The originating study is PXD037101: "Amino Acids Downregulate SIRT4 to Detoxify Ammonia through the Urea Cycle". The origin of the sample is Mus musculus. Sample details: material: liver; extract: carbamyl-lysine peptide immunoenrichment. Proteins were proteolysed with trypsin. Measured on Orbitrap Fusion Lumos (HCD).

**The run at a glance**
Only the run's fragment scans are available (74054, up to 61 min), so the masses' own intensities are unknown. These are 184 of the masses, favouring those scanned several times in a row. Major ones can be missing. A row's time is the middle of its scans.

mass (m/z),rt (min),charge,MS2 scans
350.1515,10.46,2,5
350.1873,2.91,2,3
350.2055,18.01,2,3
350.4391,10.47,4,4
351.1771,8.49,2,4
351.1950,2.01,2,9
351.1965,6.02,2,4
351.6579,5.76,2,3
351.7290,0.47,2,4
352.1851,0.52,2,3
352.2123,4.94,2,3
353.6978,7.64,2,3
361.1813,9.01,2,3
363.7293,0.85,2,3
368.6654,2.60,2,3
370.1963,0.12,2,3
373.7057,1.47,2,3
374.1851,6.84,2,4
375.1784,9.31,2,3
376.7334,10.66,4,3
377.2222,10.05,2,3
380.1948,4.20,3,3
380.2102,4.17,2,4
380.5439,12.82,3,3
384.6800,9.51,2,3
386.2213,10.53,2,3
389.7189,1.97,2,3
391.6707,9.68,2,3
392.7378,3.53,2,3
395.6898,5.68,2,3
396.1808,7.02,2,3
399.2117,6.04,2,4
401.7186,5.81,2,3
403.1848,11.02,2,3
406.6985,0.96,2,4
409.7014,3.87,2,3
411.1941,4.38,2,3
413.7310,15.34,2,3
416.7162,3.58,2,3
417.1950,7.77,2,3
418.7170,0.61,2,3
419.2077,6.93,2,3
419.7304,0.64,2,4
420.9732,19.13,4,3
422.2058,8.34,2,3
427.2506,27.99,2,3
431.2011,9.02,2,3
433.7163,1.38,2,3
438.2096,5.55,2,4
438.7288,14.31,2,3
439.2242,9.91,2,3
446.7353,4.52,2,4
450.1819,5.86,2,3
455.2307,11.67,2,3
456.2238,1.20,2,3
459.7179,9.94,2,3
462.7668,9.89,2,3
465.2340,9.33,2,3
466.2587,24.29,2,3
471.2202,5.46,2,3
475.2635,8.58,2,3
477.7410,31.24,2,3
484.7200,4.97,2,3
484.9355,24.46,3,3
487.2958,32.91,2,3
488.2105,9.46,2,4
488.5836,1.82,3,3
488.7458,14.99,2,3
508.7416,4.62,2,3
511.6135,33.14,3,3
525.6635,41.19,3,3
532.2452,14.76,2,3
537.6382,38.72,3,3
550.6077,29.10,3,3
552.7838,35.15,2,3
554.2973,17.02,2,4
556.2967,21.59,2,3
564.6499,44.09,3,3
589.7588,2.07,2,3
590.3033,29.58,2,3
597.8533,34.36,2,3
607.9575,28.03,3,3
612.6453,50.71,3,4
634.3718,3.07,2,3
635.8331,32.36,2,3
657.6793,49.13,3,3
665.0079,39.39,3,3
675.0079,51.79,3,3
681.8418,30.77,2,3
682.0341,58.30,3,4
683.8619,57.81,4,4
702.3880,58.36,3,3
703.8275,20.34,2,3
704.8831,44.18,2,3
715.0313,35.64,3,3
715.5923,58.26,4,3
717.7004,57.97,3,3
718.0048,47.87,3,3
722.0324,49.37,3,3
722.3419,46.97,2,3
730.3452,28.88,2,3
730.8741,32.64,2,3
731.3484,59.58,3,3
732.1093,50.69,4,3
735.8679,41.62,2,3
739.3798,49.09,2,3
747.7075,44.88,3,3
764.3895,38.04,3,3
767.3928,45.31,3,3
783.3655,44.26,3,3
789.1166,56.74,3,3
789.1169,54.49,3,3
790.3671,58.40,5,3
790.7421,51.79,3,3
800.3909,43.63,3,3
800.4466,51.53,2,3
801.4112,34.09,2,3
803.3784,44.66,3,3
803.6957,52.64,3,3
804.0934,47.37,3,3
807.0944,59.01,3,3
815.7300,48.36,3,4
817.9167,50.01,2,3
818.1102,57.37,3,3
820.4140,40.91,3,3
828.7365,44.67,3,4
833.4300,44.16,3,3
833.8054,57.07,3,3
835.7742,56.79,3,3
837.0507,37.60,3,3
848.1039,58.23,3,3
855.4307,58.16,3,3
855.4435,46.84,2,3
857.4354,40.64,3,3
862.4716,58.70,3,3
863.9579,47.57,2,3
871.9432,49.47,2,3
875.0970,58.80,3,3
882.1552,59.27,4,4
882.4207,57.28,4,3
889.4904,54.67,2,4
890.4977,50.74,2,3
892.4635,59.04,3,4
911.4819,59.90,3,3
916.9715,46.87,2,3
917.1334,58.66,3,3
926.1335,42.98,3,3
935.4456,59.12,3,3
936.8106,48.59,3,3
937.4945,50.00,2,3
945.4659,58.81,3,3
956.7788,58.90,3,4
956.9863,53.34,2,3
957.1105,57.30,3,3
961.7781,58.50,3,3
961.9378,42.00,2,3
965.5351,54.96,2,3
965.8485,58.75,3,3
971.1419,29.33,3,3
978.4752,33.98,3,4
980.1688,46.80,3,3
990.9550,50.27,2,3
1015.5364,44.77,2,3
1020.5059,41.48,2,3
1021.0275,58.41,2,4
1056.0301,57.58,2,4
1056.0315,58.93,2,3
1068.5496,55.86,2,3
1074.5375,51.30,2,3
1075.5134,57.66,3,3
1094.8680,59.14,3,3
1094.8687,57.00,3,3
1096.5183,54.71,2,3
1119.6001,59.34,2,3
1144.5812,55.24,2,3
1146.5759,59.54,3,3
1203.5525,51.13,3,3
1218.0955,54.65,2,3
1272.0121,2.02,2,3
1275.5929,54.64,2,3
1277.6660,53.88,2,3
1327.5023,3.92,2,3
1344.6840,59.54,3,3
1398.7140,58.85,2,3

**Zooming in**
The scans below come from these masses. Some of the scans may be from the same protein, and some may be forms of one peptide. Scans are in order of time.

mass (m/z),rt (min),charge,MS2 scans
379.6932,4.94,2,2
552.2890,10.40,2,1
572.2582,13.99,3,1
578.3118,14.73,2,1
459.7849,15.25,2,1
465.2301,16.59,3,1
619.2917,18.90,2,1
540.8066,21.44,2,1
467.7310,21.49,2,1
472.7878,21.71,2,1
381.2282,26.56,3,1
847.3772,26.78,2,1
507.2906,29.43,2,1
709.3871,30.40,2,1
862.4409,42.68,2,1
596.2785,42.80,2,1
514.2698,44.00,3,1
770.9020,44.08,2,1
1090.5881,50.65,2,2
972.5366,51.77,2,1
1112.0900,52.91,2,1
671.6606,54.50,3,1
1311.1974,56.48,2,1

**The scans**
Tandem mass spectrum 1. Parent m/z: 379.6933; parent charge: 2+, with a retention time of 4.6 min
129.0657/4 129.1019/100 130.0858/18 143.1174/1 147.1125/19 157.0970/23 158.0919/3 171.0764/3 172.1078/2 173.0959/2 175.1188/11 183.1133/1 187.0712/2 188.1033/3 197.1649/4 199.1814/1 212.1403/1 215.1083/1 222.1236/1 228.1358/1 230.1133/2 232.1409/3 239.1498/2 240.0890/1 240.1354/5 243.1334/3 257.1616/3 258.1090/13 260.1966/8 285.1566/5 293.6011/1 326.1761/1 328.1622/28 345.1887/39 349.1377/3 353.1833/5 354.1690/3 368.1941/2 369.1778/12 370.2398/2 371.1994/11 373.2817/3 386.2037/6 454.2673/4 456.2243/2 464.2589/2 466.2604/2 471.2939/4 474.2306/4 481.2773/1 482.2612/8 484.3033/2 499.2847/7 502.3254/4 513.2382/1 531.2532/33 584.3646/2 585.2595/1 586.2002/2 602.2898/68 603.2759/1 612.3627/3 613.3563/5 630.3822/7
Sequence: VQGPDSR (low, 55%)
Labelled peaks:
158.09 → y1-NH3
175.12 → y1
228.14 → b2
257.16 → a3
285.16 → b3
456.22 → y4-H2O
474.23 → y4
513.24 → y5-H2O
531.25 → y5

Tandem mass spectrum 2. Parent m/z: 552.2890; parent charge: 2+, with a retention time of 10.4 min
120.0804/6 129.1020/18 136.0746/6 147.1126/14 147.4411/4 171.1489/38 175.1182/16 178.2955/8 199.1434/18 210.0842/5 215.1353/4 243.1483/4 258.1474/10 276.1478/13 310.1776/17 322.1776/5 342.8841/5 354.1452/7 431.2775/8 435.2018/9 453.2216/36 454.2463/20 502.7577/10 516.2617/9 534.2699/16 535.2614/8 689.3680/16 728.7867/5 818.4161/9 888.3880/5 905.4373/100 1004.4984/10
Sequence: VVSEEEKQR (very high, 99%)
Labelled peaks:
171.15 → a2
175.12 → y1
199.14 → b2
258.15 → internal EK
431.28 → y3
453.22 → y7^2
502.76 → y8^2
689.37 → y5
818.42 → y6
888.39 → y7-NH3
905.44 → y7
1004.50 → y8

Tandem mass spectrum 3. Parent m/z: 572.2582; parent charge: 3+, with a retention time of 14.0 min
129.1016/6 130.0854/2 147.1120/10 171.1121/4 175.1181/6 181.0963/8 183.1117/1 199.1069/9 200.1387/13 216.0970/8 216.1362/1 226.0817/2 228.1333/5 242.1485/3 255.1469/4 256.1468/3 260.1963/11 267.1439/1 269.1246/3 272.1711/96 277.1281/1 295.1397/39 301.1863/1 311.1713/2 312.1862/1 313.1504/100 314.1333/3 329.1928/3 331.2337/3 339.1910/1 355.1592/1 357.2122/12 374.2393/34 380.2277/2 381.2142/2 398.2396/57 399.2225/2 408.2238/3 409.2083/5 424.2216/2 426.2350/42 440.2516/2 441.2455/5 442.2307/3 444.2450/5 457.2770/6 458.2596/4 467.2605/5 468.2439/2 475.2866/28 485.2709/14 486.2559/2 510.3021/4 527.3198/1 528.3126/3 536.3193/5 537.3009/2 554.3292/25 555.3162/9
Sequence: no reliable match

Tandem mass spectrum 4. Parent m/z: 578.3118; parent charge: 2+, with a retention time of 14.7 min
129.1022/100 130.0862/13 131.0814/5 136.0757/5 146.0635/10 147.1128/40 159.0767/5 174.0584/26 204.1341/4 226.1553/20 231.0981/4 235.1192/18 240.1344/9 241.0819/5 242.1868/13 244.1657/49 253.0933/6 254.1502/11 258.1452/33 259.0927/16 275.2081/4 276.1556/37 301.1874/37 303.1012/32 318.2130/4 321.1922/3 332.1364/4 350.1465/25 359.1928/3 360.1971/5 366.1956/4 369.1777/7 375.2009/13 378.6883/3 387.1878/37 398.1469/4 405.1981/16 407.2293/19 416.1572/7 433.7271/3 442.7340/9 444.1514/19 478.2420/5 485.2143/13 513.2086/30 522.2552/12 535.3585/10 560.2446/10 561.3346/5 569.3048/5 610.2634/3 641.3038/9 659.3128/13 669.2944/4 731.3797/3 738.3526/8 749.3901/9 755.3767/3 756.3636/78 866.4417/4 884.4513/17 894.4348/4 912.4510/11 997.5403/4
Sequence: GTLKPHDYPK (very high, 99%)
Labelled peaks:
129.10 → y1-H2O
130.09 → y1-NH3
131.08 → a2
136.08 → imm Y
147.11 → y1
159.08 → b2
226.16 → y2-H2O
244.17 → y2
254.15 → b3-H2O
350.15 → internal PHD
366.20 → b7-H2O^2
375.20 → b7^2
378.69 → y6^2
407.23 → y3
416.16 → internal HDY
433.73 → y7-H2O^2
442.73 → y7^2
478.24 → internal KPHD
513.21 → internal PHDY
522.26 → y4
569.30 → precursor-H2O^2
610.26 → internal PHDYP
641.30 → y5-H2O
659.31 → y5
731.38 → b7-H2O
738.35 → y6-H2O
749.39 → b7
756.36 → y6
866.44 → y7-H2O
884.45 → y7
894.43 → b8-H2O
912.45 → b8
997.54 → y8

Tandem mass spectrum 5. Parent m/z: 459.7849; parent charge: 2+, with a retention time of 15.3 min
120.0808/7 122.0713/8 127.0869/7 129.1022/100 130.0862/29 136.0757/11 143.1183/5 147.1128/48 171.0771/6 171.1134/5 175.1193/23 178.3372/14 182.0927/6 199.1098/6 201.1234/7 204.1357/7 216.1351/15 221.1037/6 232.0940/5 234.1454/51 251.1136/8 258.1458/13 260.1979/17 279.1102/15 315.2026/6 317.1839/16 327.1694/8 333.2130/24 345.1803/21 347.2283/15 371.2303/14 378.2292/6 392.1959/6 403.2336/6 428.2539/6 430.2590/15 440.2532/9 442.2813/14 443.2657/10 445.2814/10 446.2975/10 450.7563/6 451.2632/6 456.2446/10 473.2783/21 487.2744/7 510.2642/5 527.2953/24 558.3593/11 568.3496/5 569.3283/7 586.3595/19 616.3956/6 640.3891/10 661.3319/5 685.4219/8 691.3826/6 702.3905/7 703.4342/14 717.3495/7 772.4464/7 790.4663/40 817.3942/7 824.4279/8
Sequence: KSSGLIVSK (very high, 99%)
Labelled peaks:
129.10 → y1-H2O
130.09 → y1-NH3
147.11 → y1
199.11 → b2-NH3
216.14 → b2
232.09 → internal SSG
234.15 → y2
258.15 → internal SGL
315.20 → y3-H2O
333.21 → y3
371.23 → internal SGLI
446.30 → y4
451.26 → precursor-NH3^2
456.24 → b5-NH3
473.28 → b5
558.36 → a6
568.35 → b6-H2O
569.33 → b6-NH3
586.36 → b6
616.40 → y6
685.42 → b7
703.43 → y7
772.45 → b8
790.47 → y8

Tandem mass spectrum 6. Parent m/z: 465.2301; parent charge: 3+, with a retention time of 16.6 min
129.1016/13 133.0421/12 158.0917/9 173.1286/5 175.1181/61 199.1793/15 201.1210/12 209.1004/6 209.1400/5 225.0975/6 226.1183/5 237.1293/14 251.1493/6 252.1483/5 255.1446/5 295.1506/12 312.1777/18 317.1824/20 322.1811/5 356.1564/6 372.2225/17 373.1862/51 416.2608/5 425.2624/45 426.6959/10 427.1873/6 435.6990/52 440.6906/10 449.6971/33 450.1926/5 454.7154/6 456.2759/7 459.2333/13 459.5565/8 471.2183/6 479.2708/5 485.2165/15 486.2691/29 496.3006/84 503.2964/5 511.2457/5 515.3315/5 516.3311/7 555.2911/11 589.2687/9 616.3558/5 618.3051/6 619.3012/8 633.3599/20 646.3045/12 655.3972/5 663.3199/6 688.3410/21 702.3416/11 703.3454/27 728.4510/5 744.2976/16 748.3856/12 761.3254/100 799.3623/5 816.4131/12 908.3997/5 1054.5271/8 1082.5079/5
Sequence: RTDLC(+57.02)DHALHR (very high, 99%)
Labelled peaks:
133.04 → imm C(cam)
158.09 → y1-NH3
175.12 → y1
251.15 → internal LH
295.15 → y2-NH3
312.18 → y2
317.18 → y5^2
356.16 → b3-NH3
373.19 → b3
425.26 → y3
440.69 → b7-H2O^2
449.70 → b7^2
454.72 → y7^2
459.23 → precursor-H2O^3
459.56 → precursor-NH3^3
479.27 → y4-NH3
485.22 → b8^2
486.27 → b4
496.30 → y4
511.25 → y8^2
618.31 → a5
619.30 → y10^2
633.36 → y5
646.30 → b5
744.30 → b6-NH3
748.39 → y6
761.33 → b6
1082.51 → b9

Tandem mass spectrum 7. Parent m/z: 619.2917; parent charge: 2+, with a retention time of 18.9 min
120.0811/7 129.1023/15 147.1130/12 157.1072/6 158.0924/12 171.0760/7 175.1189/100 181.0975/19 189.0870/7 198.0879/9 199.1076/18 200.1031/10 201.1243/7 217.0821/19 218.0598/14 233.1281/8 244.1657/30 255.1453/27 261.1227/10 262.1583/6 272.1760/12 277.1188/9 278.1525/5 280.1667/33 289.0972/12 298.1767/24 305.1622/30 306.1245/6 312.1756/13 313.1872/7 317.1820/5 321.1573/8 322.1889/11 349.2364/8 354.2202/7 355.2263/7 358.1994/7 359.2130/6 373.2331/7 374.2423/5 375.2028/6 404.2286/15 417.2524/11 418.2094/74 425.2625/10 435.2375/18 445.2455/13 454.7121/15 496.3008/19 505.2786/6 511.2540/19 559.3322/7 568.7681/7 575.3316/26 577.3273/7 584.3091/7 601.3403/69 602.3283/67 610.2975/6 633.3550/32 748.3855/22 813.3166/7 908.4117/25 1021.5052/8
Relative to scan 6, the neutral mass is about 156.10 Da lighter. Shared peaks include scan 6's y2, y3, y4, y5, y5^2, y6, y7^2 and y8^2. Shifted by that mass: that scan's b3 to 217.08 (b2 here).
Sequence: TDLC(+57.02)DHALHR (very high, 99%)
Labelled peaks:
157.11 → y1-H2O
158.09 → y1-NH3
175.12 → y1
189.09 → a2
217.08 → b2
312.18 → y2
317.18 → y5^2
322.19 → internal HAL
425.26 → y3
454.71 → y7^2
496.30 → y4
511.25 → y8^2
568.77 → y9^2
633.36 → y5
748.39 → y6
813.32 → b7
908.41 → y7
1021.51 → y8

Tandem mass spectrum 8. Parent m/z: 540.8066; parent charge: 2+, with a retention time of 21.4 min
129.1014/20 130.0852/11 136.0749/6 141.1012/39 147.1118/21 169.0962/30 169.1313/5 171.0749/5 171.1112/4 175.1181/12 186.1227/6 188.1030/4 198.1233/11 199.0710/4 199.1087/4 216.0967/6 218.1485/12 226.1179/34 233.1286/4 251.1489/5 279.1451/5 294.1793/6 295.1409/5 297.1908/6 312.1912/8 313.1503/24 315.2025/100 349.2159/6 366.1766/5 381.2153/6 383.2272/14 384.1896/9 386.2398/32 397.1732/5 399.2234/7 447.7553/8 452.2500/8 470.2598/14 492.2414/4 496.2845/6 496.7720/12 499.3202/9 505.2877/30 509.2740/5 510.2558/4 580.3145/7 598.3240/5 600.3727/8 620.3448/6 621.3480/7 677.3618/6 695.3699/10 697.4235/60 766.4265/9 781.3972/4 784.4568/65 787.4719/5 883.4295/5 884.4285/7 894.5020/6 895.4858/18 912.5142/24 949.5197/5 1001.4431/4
Sequence: APQSPTLAPAK (very high, 99%)
Labelled peaks:
129.10 → y1-H2O
130.09 → y1-NH3
141.10 → a2
147.11 → y1
169.10 → b2
171.11 → internal PT-CO
188.10 → internal QS-CO
198.12 → internal PQ-CO
199.11 → internal PT
216.10 → internal QS
218.15 → y2
226.12 → internal PQ
279.15 → b3-H2O
294.18 → internal PTL-H2O
295.14 → internal PQS-H2O
297.19 → y3-H2O
312.19 → internal PTL
313.15 → internal PQS
315.20 → y3
349.22 → y7^2
366.18 → b4-H2O
383.23 → internal PTLA
384.19 → b4
386.24 → y4
399.22 → internal SPTL
447.76 → y9-H2O^2
496.28 → y10-H2O^2
496.77 → y10-NH3^2
499.32 → y5
505.29 → y10^2
600.37 → y6
677.36 → b7-H2O
695.37 → b7
697.42 → y7
784.46 → y8
894.50 → y9-H2O
895.49 → y9-NH3
912.51 → y9

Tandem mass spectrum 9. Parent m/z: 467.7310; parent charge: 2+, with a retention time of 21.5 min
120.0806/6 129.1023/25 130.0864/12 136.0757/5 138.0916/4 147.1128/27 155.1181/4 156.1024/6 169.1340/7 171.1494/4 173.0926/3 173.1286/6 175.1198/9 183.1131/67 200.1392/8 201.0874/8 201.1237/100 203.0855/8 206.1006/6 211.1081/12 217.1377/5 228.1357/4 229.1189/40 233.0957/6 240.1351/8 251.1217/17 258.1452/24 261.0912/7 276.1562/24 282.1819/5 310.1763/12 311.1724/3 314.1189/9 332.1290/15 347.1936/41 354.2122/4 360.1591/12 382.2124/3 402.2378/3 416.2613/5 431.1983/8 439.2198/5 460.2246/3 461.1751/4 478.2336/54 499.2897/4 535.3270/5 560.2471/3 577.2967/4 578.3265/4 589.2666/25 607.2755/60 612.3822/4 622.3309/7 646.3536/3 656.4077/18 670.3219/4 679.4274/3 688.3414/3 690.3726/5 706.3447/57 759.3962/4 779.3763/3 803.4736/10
Sequence: EVVEMAEK (very high, 99%)
Labelled peaks:
129.10 → y1-H2O
130.09 → y1-NH3
147.11 → y1
173.09 → internal AE-CO
201.09 → internal AE
201.12 → a2
203.09 → internal MA
211.11 → b2-H2O
229.12 → b2
233.10 → internal EM-CO
258.15 → y2-H2O
261.09 → internal EM
276.16 → y2
310.18 → b3-H2O
314.12 → internal EMA-H2O
332.13 → internal EMA
347.19 → y3
360.16 → internal VEM
431.20 → internal VEMA
439.22 → b4-H2O
460.22 → y4-H2O
478.23 → y4
589.27 → y5-H2O
607.28 → y5
706.34 → y6

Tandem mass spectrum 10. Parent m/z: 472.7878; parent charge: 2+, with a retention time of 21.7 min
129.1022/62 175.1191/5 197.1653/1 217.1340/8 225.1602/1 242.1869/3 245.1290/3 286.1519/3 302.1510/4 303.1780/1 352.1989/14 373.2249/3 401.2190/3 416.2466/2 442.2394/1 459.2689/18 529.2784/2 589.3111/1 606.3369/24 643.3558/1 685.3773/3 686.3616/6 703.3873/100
Sequence: LKPFGVQR (very high, 99%)
Labelled peaks:
175.12 → y1
217.13 → internal PF-CO
225.16 → b2-NH3
242.19 → b2
245.13 → internal PF
286.15 → y2-NH3
302.15 → internal PFG
303.18 → y2
352.20 → y6^2
373.22 → internal KPF
401.22 → internal PFGV
416.25 → y7^2
442.24 → y4-NH3
459.27 → y4
529.28 → internal PFGVQ
589.31 → y5-NH3
606.34 → y5
686.36 → y6-NH3
703.39 → y6

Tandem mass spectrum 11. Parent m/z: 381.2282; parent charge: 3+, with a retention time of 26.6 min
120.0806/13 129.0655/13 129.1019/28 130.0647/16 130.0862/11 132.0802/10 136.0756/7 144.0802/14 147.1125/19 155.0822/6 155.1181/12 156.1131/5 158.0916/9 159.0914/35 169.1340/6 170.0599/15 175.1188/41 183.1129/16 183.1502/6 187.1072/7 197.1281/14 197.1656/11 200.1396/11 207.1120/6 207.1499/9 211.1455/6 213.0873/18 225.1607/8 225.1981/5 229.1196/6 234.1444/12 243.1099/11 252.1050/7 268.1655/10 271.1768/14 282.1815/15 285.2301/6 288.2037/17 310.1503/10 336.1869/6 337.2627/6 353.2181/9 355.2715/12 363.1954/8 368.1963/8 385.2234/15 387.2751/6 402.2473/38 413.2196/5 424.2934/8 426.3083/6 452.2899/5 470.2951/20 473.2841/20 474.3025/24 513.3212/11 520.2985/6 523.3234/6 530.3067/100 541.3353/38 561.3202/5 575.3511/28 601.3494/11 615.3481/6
Sequence: KLLDAAGANLR (very high, 99%)
Labelled peaks:
129.07 → internal AG
158.09 → y1-NH3
169.13 → b3-H2O^2
175.12 → y1
225.16 → b2-NH3
229.12 → internal LD
243.11 → internal GAN
271.18 → y2-NH3
288.20 → y2
337.26 → b3-H2O
355.27 → b3
385.22 → y3-NH3
402.25 → y3
452.29 → b4-H2O
470.30 → b4
473.28 → y4
523.32 → b5-H2O
530.31 → y5
541.34 → b5

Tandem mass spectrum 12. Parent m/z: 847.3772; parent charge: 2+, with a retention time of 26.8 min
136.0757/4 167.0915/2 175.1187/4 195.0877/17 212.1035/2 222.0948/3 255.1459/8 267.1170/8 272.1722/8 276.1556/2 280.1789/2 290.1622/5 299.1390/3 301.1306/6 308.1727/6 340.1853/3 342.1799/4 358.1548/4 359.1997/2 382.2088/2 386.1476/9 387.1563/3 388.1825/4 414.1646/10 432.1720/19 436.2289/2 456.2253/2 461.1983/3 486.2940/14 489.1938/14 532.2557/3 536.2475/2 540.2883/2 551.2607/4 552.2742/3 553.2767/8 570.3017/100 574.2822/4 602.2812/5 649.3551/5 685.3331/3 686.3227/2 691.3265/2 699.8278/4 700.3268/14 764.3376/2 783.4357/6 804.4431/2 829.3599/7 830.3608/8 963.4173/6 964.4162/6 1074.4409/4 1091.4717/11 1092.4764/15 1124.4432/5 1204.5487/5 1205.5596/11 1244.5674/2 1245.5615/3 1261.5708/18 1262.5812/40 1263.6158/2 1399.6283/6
Sequence: MYHGIQDYDPNSPR isolated at M+1 (high, 85%) / MYHGIQ(+0.98)DYDPNSPR (very low, 10%)
Labelled peaks (first sequence):
136.08 → imm Y
167.09 → internal HG-CO
175.12 → y1
195.09 → internal HG
212.10 → internal PN
255.15 → y2-NH3
267.12 → a2
272.17 → y2
301.13 → internal YH
308.17 → internal HGI
342.18 → y3-NH3
358.15 → internal YHG
359.20 → y3
414.16 → b3-H2O
432.17 → b3
436.23 → internal HGIQ
456.23 → y4-NH3
461.20 → a4
489.19 → b4
553.28 → y5-NH3
570.30 → y5
574.28 → a5
602.28 → b5
685.33 → y6
699.83 → y12^2
700.33 → y12^2 iso1
963.42 → y8
964.42 → y8 iso1
1074.44 → y9-NH3
1091.47 → y9
1092.48 → y9 iso1
1204.55 → y10
1205.56 → y10 iso1
1244.57 → y11-NH3
1245.56 → y11-NH3 iso1
1261.57 → y11
1262.58 → y11 iso1

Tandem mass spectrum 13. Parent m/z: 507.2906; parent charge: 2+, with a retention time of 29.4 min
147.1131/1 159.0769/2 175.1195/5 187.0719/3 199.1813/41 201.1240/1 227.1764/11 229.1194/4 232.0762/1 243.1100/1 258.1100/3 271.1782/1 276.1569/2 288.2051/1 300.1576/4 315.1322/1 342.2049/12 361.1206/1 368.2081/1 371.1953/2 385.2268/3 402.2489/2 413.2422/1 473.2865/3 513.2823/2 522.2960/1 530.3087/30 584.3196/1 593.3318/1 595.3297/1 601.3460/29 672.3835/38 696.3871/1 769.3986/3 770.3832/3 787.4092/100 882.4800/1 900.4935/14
Compared with scan 11, this peptide measures about 128.10 Da lighter. Shared peaks include scan 11's y1, y2, y3, y4 and y5. Moved by the same mass: that scan's b3 to 227.18 (b2 here), b4 to 342.20 (b3 here), b5 to 413.24 (b4 here).
Sequence: LLDAAGANLR (very high, 99%)
Labelled peaks:
159.08 → internal DA-CO
175.12 → y1
187.07 → internal DA
199.18 → a2
201.12 → internal LD-CO
227.18 → b2
229.12 → internal LD
243.11 → internal GAN
258.11 → internal DAA
271.18 → y2-NH3
288.21 → y2
300.16 → internal LDA
315.13 → internal DAAG
342.20 → b3
371.20 → internal LDAA
402.25 → y3
413.24 → b4
473.29 → y4
513.28 → y5-NH3
530.31 → y5
584.32 → y6-NH3
601.35 → y6
672.38 → y7
769.40 → y8-H2O
770.38 → y8-NH3
787.41 → y8
882.48 → y9-H2O
900.49 → y9

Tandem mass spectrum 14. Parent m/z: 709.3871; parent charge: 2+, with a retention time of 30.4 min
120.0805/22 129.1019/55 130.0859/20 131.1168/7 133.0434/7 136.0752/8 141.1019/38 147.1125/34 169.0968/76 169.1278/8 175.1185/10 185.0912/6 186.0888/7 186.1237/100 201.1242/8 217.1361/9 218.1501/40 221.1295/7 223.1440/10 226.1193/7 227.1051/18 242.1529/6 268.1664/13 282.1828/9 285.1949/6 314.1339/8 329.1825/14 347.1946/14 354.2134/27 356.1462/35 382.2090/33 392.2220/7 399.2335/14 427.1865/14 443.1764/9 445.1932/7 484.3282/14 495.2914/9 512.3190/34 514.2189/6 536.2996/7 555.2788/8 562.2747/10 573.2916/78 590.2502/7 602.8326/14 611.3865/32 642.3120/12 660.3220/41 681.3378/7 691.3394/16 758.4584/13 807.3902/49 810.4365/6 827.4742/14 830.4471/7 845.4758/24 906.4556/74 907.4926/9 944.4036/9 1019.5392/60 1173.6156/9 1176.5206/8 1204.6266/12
Sequence: GGVK(+57.02)IVFSPEEAK (moderate, 75%)
Labelled peaks:
120.08 → imm F
129.10 → y1-H2O
130.09 → y1-NH3
147.11 → y1
185.09 → internal SP
186.12 → a3
201.12 → y2-NH3
218.15 → y2
227.11 → internal PE
285.19 → internal VK(+57.02)
314.13 → internal SPE
329.18 → y3-H2O
347.19 → y3
356.15 → internal PEE
382.21 → b4-NH3
399.23 → b4
443.18 → internal SPEE
484.33 → a5
495.29 → b5-NH3
512.32 → b5
536.30 → b10^2
555.28 → y5-H2O
573.29 → y5
602.83 → y10^2
611.39 → b6
642.31 → y6-H2O
660.32 → y6
758.46 → b7
807.39 → y7
827.47 → b8-H2O
845.48 → b8
906.46 → y8
1019.54 → y9

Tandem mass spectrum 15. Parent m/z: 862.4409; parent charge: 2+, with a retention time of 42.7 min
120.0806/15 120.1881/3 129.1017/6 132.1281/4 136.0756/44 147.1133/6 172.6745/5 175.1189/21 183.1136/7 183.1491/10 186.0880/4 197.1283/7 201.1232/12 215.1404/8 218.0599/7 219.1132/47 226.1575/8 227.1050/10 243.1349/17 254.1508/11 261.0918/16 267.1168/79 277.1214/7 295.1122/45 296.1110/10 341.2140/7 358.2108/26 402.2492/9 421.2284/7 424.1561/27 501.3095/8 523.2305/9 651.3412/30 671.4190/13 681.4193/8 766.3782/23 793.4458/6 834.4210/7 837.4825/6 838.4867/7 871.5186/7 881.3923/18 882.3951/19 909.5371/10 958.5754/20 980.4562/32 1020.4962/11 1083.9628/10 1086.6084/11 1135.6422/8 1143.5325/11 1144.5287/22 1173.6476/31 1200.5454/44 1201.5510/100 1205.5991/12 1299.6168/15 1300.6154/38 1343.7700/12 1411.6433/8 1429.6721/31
Sequence: C(+57.02)GYGLSQSTVGIVGLGR (very high, 99%)
Labelled peaks:
136.08 → imm Y
175.12 → y1
218.06 → b2
402.25 → y4
501.31 → y5
671.42 → y7
871.52 → y9
958.58 → y10
1086.61 → y11
1173.65 → y12
1343.77 → y14

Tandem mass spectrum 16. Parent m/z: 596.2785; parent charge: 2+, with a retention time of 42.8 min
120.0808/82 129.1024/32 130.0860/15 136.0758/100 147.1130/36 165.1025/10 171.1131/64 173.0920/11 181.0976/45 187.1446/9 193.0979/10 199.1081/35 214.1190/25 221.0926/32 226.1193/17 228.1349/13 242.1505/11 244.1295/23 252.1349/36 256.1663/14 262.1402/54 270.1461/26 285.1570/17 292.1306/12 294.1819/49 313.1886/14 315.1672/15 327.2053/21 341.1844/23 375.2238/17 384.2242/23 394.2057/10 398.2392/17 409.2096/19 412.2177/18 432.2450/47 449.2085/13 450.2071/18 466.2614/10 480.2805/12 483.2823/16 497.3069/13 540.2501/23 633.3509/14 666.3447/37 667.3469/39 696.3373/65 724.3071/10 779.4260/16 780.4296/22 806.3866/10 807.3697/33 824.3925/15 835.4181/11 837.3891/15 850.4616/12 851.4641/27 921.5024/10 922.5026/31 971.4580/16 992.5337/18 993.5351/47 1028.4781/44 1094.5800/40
Sequence: YGFQGVMDFK (very high, 99%)
Labelled peaks:
120.08 → imm F
129.10 → y1-H2O
130.09 → y1-NH3
136.08 → imm Y
147.11 → y1
193.10 → a2
221.09 → b2
285.16 → internal QGV
294.18 → y2
409.21 → y3
540.25 → y4
696.34 → y6
806.39 → y7-H2O
807.37 → y7-NH3
824.39 → y7
971.46 → y8
1028.48 → y9

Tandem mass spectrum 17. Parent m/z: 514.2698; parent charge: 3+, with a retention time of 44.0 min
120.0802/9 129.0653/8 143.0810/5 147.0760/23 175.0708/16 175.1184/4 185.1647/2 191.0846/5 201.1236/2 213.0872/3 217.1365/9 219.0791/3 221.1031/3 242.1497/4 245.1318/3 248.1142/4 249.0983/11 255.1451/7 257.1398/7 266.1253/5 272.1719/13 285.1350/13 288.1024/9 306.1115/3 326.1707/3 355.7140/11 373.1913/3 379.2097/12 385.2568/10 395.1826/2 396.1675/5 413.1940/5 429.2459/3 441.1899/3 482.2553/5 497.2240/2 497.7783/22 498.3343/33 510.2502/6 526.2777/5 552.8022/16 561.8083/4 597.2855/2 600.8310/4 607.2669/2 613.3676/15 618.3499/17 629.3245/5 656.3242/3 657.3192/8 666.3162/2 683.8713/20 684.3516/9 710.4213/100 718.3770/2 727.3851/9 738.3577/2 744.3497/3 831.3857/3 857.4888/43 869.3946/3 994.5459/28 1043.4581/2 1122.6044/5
Sequence: SSMLQHFPDILPR (very high, 99%)
Labelled peaks:
120.08 → imm F
147.08 → a2
175.07 → b2
175.12 → y1
191.08 → internal SM-CO
213.09 → internal PD
217.14 → internal ML-CO
219.08 → internal SM
242.15 → internal LQ
245.13 → internal ML
255.15 → y2-NH3
257.14 → internal HF-CO
266.13 → internal QH
272.17 → y2
285.14 → internal HF
288.10 → b3-H2O
306.11 → b3
326.17 → internal PDI
355.71 → y6^2
373.19 → internal MLQ
379.21 → internal LQH
385.26 → y3
413.19 → internal QHF
429.25 → y7^2
497.78 → y8^2
498.33 → y4
510.25 → internal MLQH
526.28 → internal LQHF
552.80 → y9-H2O^2
561.81 → y9^2
613.37 → y5
618.35 → y10^2
683.87 → y11^2
710.42 → y6
718.38 → y12-H2O^2
727.39 → y12^2
831.39 → b7
857.49 → y7
994.55 → y8
1043.46 → b9
1122.60 → y9

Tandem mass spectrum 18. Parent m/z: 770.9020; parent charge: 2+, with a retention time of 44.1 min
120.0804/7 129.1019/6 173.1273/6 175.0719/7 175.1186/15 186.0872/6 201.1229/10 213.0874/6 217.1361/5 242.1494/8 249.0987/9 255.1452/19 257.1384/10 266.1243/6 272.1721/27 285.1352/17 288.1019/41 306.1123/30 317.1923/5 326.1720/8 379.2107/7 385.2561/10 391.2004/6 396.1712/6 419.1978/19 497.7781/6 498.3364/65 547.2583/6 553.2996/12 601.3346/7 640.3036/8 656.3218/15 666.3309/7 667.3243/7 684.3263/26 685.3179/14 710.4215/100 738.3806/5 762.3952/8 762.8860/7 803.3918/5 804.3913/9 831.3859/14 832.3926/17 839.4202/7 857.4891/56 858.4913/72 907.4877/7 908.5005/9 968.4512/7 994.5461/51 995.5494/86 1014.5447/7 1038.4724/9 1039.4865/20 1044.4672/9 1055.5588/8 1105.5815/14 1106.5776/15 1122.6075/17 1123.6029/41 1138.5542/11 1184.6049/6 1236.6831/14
Same neutral mass as scan 17, in a different charge state and at about the same time. Recurring here: scan 17's y2, y3, y4, y6, y7, y8, y8^2 and y9.
Sequence: SSMLQHFPDILPR (very high, 99%)
Labelled peaks:
120.08 → imm F
175.07 → b2
175.12 → y1
213.09 → internal PD
242.15 → internal LQ
255.15 → y2-NH3
257.14 → internal HF-CO
266.12 → internal QH
272.17 → y2
285.14 → internal HF
288.10 → b3-H2O
306.11 → b3
326.17 → internal PDI
379.21 → internal LQH
385.26 → y3
391.20 → a4
419.20 → b4
497.78 → y8^2
498.34 → y4
547.26 → b5
553.30 → y9-NH3^2
710.42 → y6
762.40 → precursor-NH3^2
803.39 → a7
831.39 → b7
857.49 → y7
994.55 → y8
1105.58 → y9-NH3
1106.58 → y9-NH3 iso1
1122.61 → y9
Likely also present: LDNC(+57.02)HSTPLHVAEYMLDAAR, 3+, precursor 771.70. Ions: y3 317.19, y8 968.45, b9 1038.47, y9 1039.49, y10 1138.55

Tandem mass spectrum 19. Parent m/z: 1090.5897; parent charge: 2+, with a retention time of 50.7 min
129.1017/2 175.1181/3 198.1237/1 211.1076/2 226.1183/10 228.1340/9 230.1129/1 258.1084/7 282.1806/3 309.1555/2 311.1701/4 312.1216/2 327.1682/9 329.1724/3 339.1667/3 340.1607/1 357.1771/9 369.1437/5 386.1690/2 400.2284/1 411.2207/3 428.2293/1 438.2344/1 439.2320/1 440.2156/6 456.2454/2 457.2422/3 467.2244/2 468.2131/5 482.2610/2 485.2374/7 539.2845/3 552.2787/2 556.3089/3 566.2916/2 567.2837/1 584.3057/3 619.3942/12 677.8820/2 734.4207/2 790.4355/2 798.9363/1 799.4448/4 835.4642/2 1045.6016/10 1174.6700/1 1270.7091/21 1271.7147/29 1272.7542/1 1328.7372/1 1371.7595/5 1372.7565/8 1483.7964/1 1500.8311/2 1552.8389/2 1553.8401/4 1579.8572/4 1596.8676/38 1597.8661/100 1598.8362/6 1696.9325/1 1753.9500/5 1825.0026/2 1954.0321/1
Sequence: VQEAGVPQTPQPLTDAFLLR (very high, 99%)
Labelled peaks:
175.12 → y1
211.11 → b2-NH3
228.13 → b2
258.11 → internal EAG
309.16 → internal PQT-H2O
327.17 → internal PQT
339.17 → b3-H2O
357.18 → b3
386.17 → internal QEAG
457.24 → a5
467.22 → b5-H2O
468.21 → b5-NH3
485.24 → b5
552.28 → internal PQTPQ
556.31 → a6
566.29 → b6-H2O
567.28 → b6-NH3
584.31 → b6
619.39 → y5
677.88 → y12-NH3^2
734.42 → y6
790.44 → y14-NH3^2
798.94 → y14^2
835.46 → y7
1045.60 → y9
1270.71 → y11
1271.71 → y11 iso1
1371.76 → y12
1579.86 → y14-NH3
1596.87 → y14

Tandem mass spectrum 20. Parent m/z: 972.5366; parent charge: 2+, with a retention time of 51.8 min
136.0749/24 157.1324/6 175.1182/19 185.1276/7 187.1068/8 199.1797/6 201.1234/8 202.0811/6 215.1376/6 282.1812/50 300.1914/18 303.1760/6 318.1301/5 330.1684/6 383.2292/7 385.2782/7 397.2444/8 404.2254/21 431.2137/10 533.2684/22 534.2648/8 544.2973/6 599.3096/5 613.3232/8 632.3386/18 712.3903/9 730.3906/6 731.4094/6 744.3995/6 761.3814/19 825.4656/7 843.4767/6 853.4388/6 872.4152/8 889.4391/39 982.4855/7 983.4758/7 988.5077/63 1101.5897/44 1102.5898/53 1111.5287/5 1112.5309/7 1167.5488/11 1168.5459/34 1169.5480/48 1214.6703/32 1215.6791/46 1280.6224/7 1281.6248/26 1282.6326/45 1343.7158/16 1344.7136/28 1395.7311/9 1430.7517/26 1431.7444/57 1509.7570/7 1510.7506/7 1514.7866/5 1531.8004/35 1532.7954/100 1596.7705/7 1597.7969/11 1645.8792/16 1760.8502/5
Sequence: VSLITSELIVQEVETQR (very high, 99%)
Labelled peaks:
175.12 → y1
187.11 → b2
201.12 → internal SL
215.14 → internal IT
282.18 → b3-H2O
300.19 → b3
303.18 → y2
318.13 → internal TSE
330.17 → internal SEL
404.23 → y3
431.21 → internal ITSE
533.27 → y4
632.34 → y5
712.39 → b7-H2O
730.39 → b7
761.38 → y6
825.47 → b8-H2O
843.48 → b8
872.42 → y7-NH3
889.44 → y7
988.51 → y8
1101.59 → y9
1102.59 → y9 iso1
1214.67 → y10
1215.68 → y10 iso1
1343.72 → y11
1430.75 → y12
1514.79 → y13-NH3
1531.80 → y13

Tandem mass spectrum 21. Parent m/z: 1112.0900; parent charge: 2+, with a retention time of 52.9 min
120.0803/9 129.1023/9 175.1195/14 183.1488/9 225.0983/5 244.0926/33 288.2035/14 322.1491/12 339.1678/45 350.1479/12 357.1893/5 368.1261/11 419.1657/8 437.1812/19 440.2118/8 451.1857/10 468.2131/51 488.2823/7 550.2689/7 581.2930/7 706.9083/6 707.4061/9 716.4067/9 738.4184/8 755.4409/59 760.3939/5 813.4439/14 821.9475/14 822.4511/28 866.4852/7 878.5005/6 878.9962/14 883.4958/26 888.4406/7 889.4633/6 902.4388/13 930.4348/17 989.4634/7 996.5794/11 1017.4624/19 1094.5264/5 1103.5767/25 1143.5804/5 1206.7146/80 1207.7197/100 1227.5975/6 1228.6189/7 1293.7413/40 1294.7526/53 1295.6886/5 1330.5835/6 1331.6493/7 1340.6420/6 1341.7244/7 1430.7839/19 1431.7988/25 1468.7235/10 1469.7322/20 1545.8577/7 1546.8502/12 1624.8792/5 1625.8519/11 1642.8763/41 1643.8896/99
Sequence: (-17.03)-QLNELPDHSPLLQPGLAELR (very high, 99%)
Labelled peaks:
175.12 → y1
225.10 → internal HS
244.09 → internal NE
288.20 → y2
322.15 → internal HSP
339.17 → b3
350.15 → internal PDH
440.21 → a4
451.19 → b4-NH3
468.21 → b4
488.28 → y4
581.29 → b5
706.91 → y13-H2O^2
707.41 → y13-NH3^2
738.42 → y7-NH3
755.44 → y7
813.44 → y15-NH3^2
821.95 → y15^2
866.49 → y8-NH3
878.50 → y16^2
883.50 → y8
902.44 → a8
930.43 → b8
989.46 → a9
996.58 → y9
1017.46 → b9
1103.58 → precursor-NH3^2
1206.71 → y11
1207.72 → y11 iso1
1227.60 → b11
1293.74 → y12
1294.75 → y12 iso1
1430.78 → y13
1431.80 → y13 iso1
1468.72 → b13
1545.86 → y14
1546.85 → y14 iso1
1624.88 → y15-H2O
1625.85 → y15-NH3
1642.88 → y15

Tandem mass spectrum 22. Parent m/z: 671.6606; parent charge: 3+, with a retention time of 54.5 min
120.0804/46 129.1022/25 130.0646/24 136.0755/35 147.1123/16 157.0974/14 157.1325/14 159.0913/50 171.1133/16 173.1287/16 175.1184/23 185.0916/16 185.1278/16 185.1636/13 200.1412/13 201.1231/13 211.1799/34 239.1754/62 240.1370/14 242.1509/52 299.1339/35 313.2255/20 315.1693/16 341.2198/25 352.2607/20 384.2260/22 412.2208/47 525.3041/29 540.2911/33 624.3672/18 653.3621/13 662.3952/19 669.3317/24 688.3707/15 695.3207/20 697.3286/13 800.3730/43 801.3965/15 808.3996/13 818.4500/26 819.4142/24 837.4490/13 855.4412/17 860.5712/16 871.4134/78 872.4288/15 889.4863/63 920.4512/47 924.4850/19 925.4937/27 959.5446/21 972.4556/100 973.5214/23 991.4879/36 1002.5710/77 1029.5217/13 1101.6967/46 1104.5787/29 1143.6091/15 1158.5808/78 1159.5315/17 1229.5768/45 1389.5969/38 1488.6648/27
Sequence: PSNLIVC(+57.02)AWTAMEHIDR (very high, 99%)
Labelled peaks:
157.10 → a2
159.09 → imm W
175.12 → y1
185.09 → b2
299.13 → b3
315.17 → internal SNL
341.22 → internal NLI
384.23 → a4
412.22 → b4
525.30 → b5
540.29 → y4
624.37 → b6
669.33 → y5
800.37 → y6
801.40 → y13^2
855.44 → b8
871.41 → y7
972.46 → y8
1229.58 → y10
1389.60 → y11
1488.66 → y12

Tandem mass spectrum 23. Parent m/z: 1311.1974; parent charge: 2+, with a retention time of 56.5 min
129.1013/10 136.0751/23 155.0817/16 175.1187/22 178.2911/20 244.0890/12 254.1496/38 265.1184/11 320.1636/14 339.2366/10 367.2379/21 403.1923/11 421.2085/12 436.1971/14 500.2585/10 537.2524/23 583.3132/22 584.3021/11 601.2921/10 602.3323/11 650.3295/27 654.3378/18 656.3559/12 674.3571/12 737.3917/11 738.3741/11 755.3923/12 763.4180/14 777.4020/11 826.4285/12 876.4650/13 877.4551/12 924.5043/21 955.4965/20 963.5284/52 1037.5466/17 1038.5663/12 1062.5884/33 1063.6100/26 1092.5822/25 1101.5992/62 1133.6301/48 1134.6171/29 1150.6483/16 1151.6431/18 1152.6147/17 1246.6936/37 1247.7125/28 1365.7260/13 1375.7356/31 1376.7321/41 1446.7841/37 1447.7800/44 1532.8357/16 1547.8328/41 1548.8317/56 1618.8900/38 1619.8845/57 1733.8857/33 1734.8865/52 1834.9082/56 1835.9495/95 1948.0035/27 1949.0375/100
Sequence: VGYTPGVLTDATAELAVSLLLTTC(+57.02)R (very high, 99%)
Labelled peaks:
129.10 → a2
136.08 → imm Y
175.12 → y1
254.15 → internal PGV
320.16 → b3
403.19 → b4-H2O
421.21 → b4
436.20 → y3
500.26 → b5-H2O
537.25 → y4
650.33 → y5
674.36 → b7
763.42 → y6
963.53 → y8
1062.59 → y9
1092.58 → y21-NH3^2
1133.63 → y10
1375.74 → y12
1376.73 → y12 iso1
1446.78 → y13
1447.78 → y13 iso1
1547.83 → y14
1548.83 → y14 iso1
1618.89 → y15
1619.88 → y15 iso1
1733.89 → y16
1734.89 → y16 iso1
1948.00 → y18

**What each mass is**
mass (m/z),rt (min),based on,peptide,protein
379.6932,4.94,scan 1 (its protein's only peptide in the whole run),VQGPDSR (uncertain),"Tanc1, if the peptide is right (rests on one peptide)"
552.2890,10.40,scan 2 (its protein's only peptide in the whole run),VVSEEEKQR,Ccdc43 (rests on one peptide)
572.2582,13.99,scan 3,no label,-
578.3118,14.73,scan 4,GTLKPHDYPK,Phyh
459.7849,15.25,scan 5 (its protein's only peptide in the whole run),KSSGLIVSK,Dpp9 (rests on one peptide)
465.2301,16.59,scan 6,RTDLC(+57.02)DHALHR,Cnpy2
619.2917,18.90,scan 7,TDLC(+57.02)DHALHR,Cnpy2
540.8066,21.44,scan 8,APQSPTLAPAK,Cxadr
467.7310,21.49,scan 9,EVVEMAEK,Phyh
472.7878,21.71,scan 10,LKPFGVQR,Grhpr
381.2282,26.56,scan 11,KLLDAAGANLR,Grhpr
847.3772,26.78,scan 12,MYHGIQDYDPNSPR isolated at M+1,Phyh
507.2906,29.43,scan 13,LLDAAGANLR,Grhpr
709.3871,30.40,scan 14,GGVK(+57.02)IVFSPEEAK (uncertain),"Sucla2, if the peptide is right"
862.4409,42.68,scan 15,C(+57.02)GYGLSQSTVGIVGLGR,Grhpr
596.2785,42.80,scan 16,YGFQGVMDFK,Phyh
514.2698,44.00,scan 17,SSMLQHFPDILPR,Ttpa
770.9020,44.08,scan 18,SSMLQHFPDILPR,Ttpa
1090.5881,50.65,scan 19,VQEAGVPQTPQPLTDAFLLR,Ttpa
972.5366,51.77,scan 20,VSLITSELIVQEVETQR,Ttpa
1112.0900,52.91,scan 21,(-17.03)-QLNELPDHSPLLQPGLAELR,Ttpa
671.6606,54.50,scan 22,PSNLIVC(+57.02)AWTAMEHIDR,Phyh
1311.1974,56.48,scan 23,VGYTPGVLTDATAELAVSLLLTTC(+57.02)R,Grhpr

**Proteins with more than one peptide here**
- Scans 4, 9, 12, 16 and 22: 5 peptides of Phytanoyl-CoA dioxygenase, peroxisomal (Phyh, O35386). These scans cover residues 185-201, 215-224, 232-245, 303-310 and 312-321 of its 338 residues.
- Scans 6 and 7: 2 peptides of Protein canopy homolog 2 (Cnpy2, Q9QXT0). These scans cover residues 167-177 of its 182 residues.
- Scans 10, 11, 13, 15 and 23: 5 peptides of Glyoxylate reductase/hydroxypyruvate reductase (Grhpr, Q91Z53). These scans cover residues 66-76, 100-124, 147-163 and 172-179 of its 328 residues.
- Scans 17, 18, 19, 20 and 21: 4 peptides of Alpha-tocopherol transfer protein (Ttpa, Q8BWP5). These scans cover residues 13-32, 35-54, 135-151 and 231-243 of its 278 residues.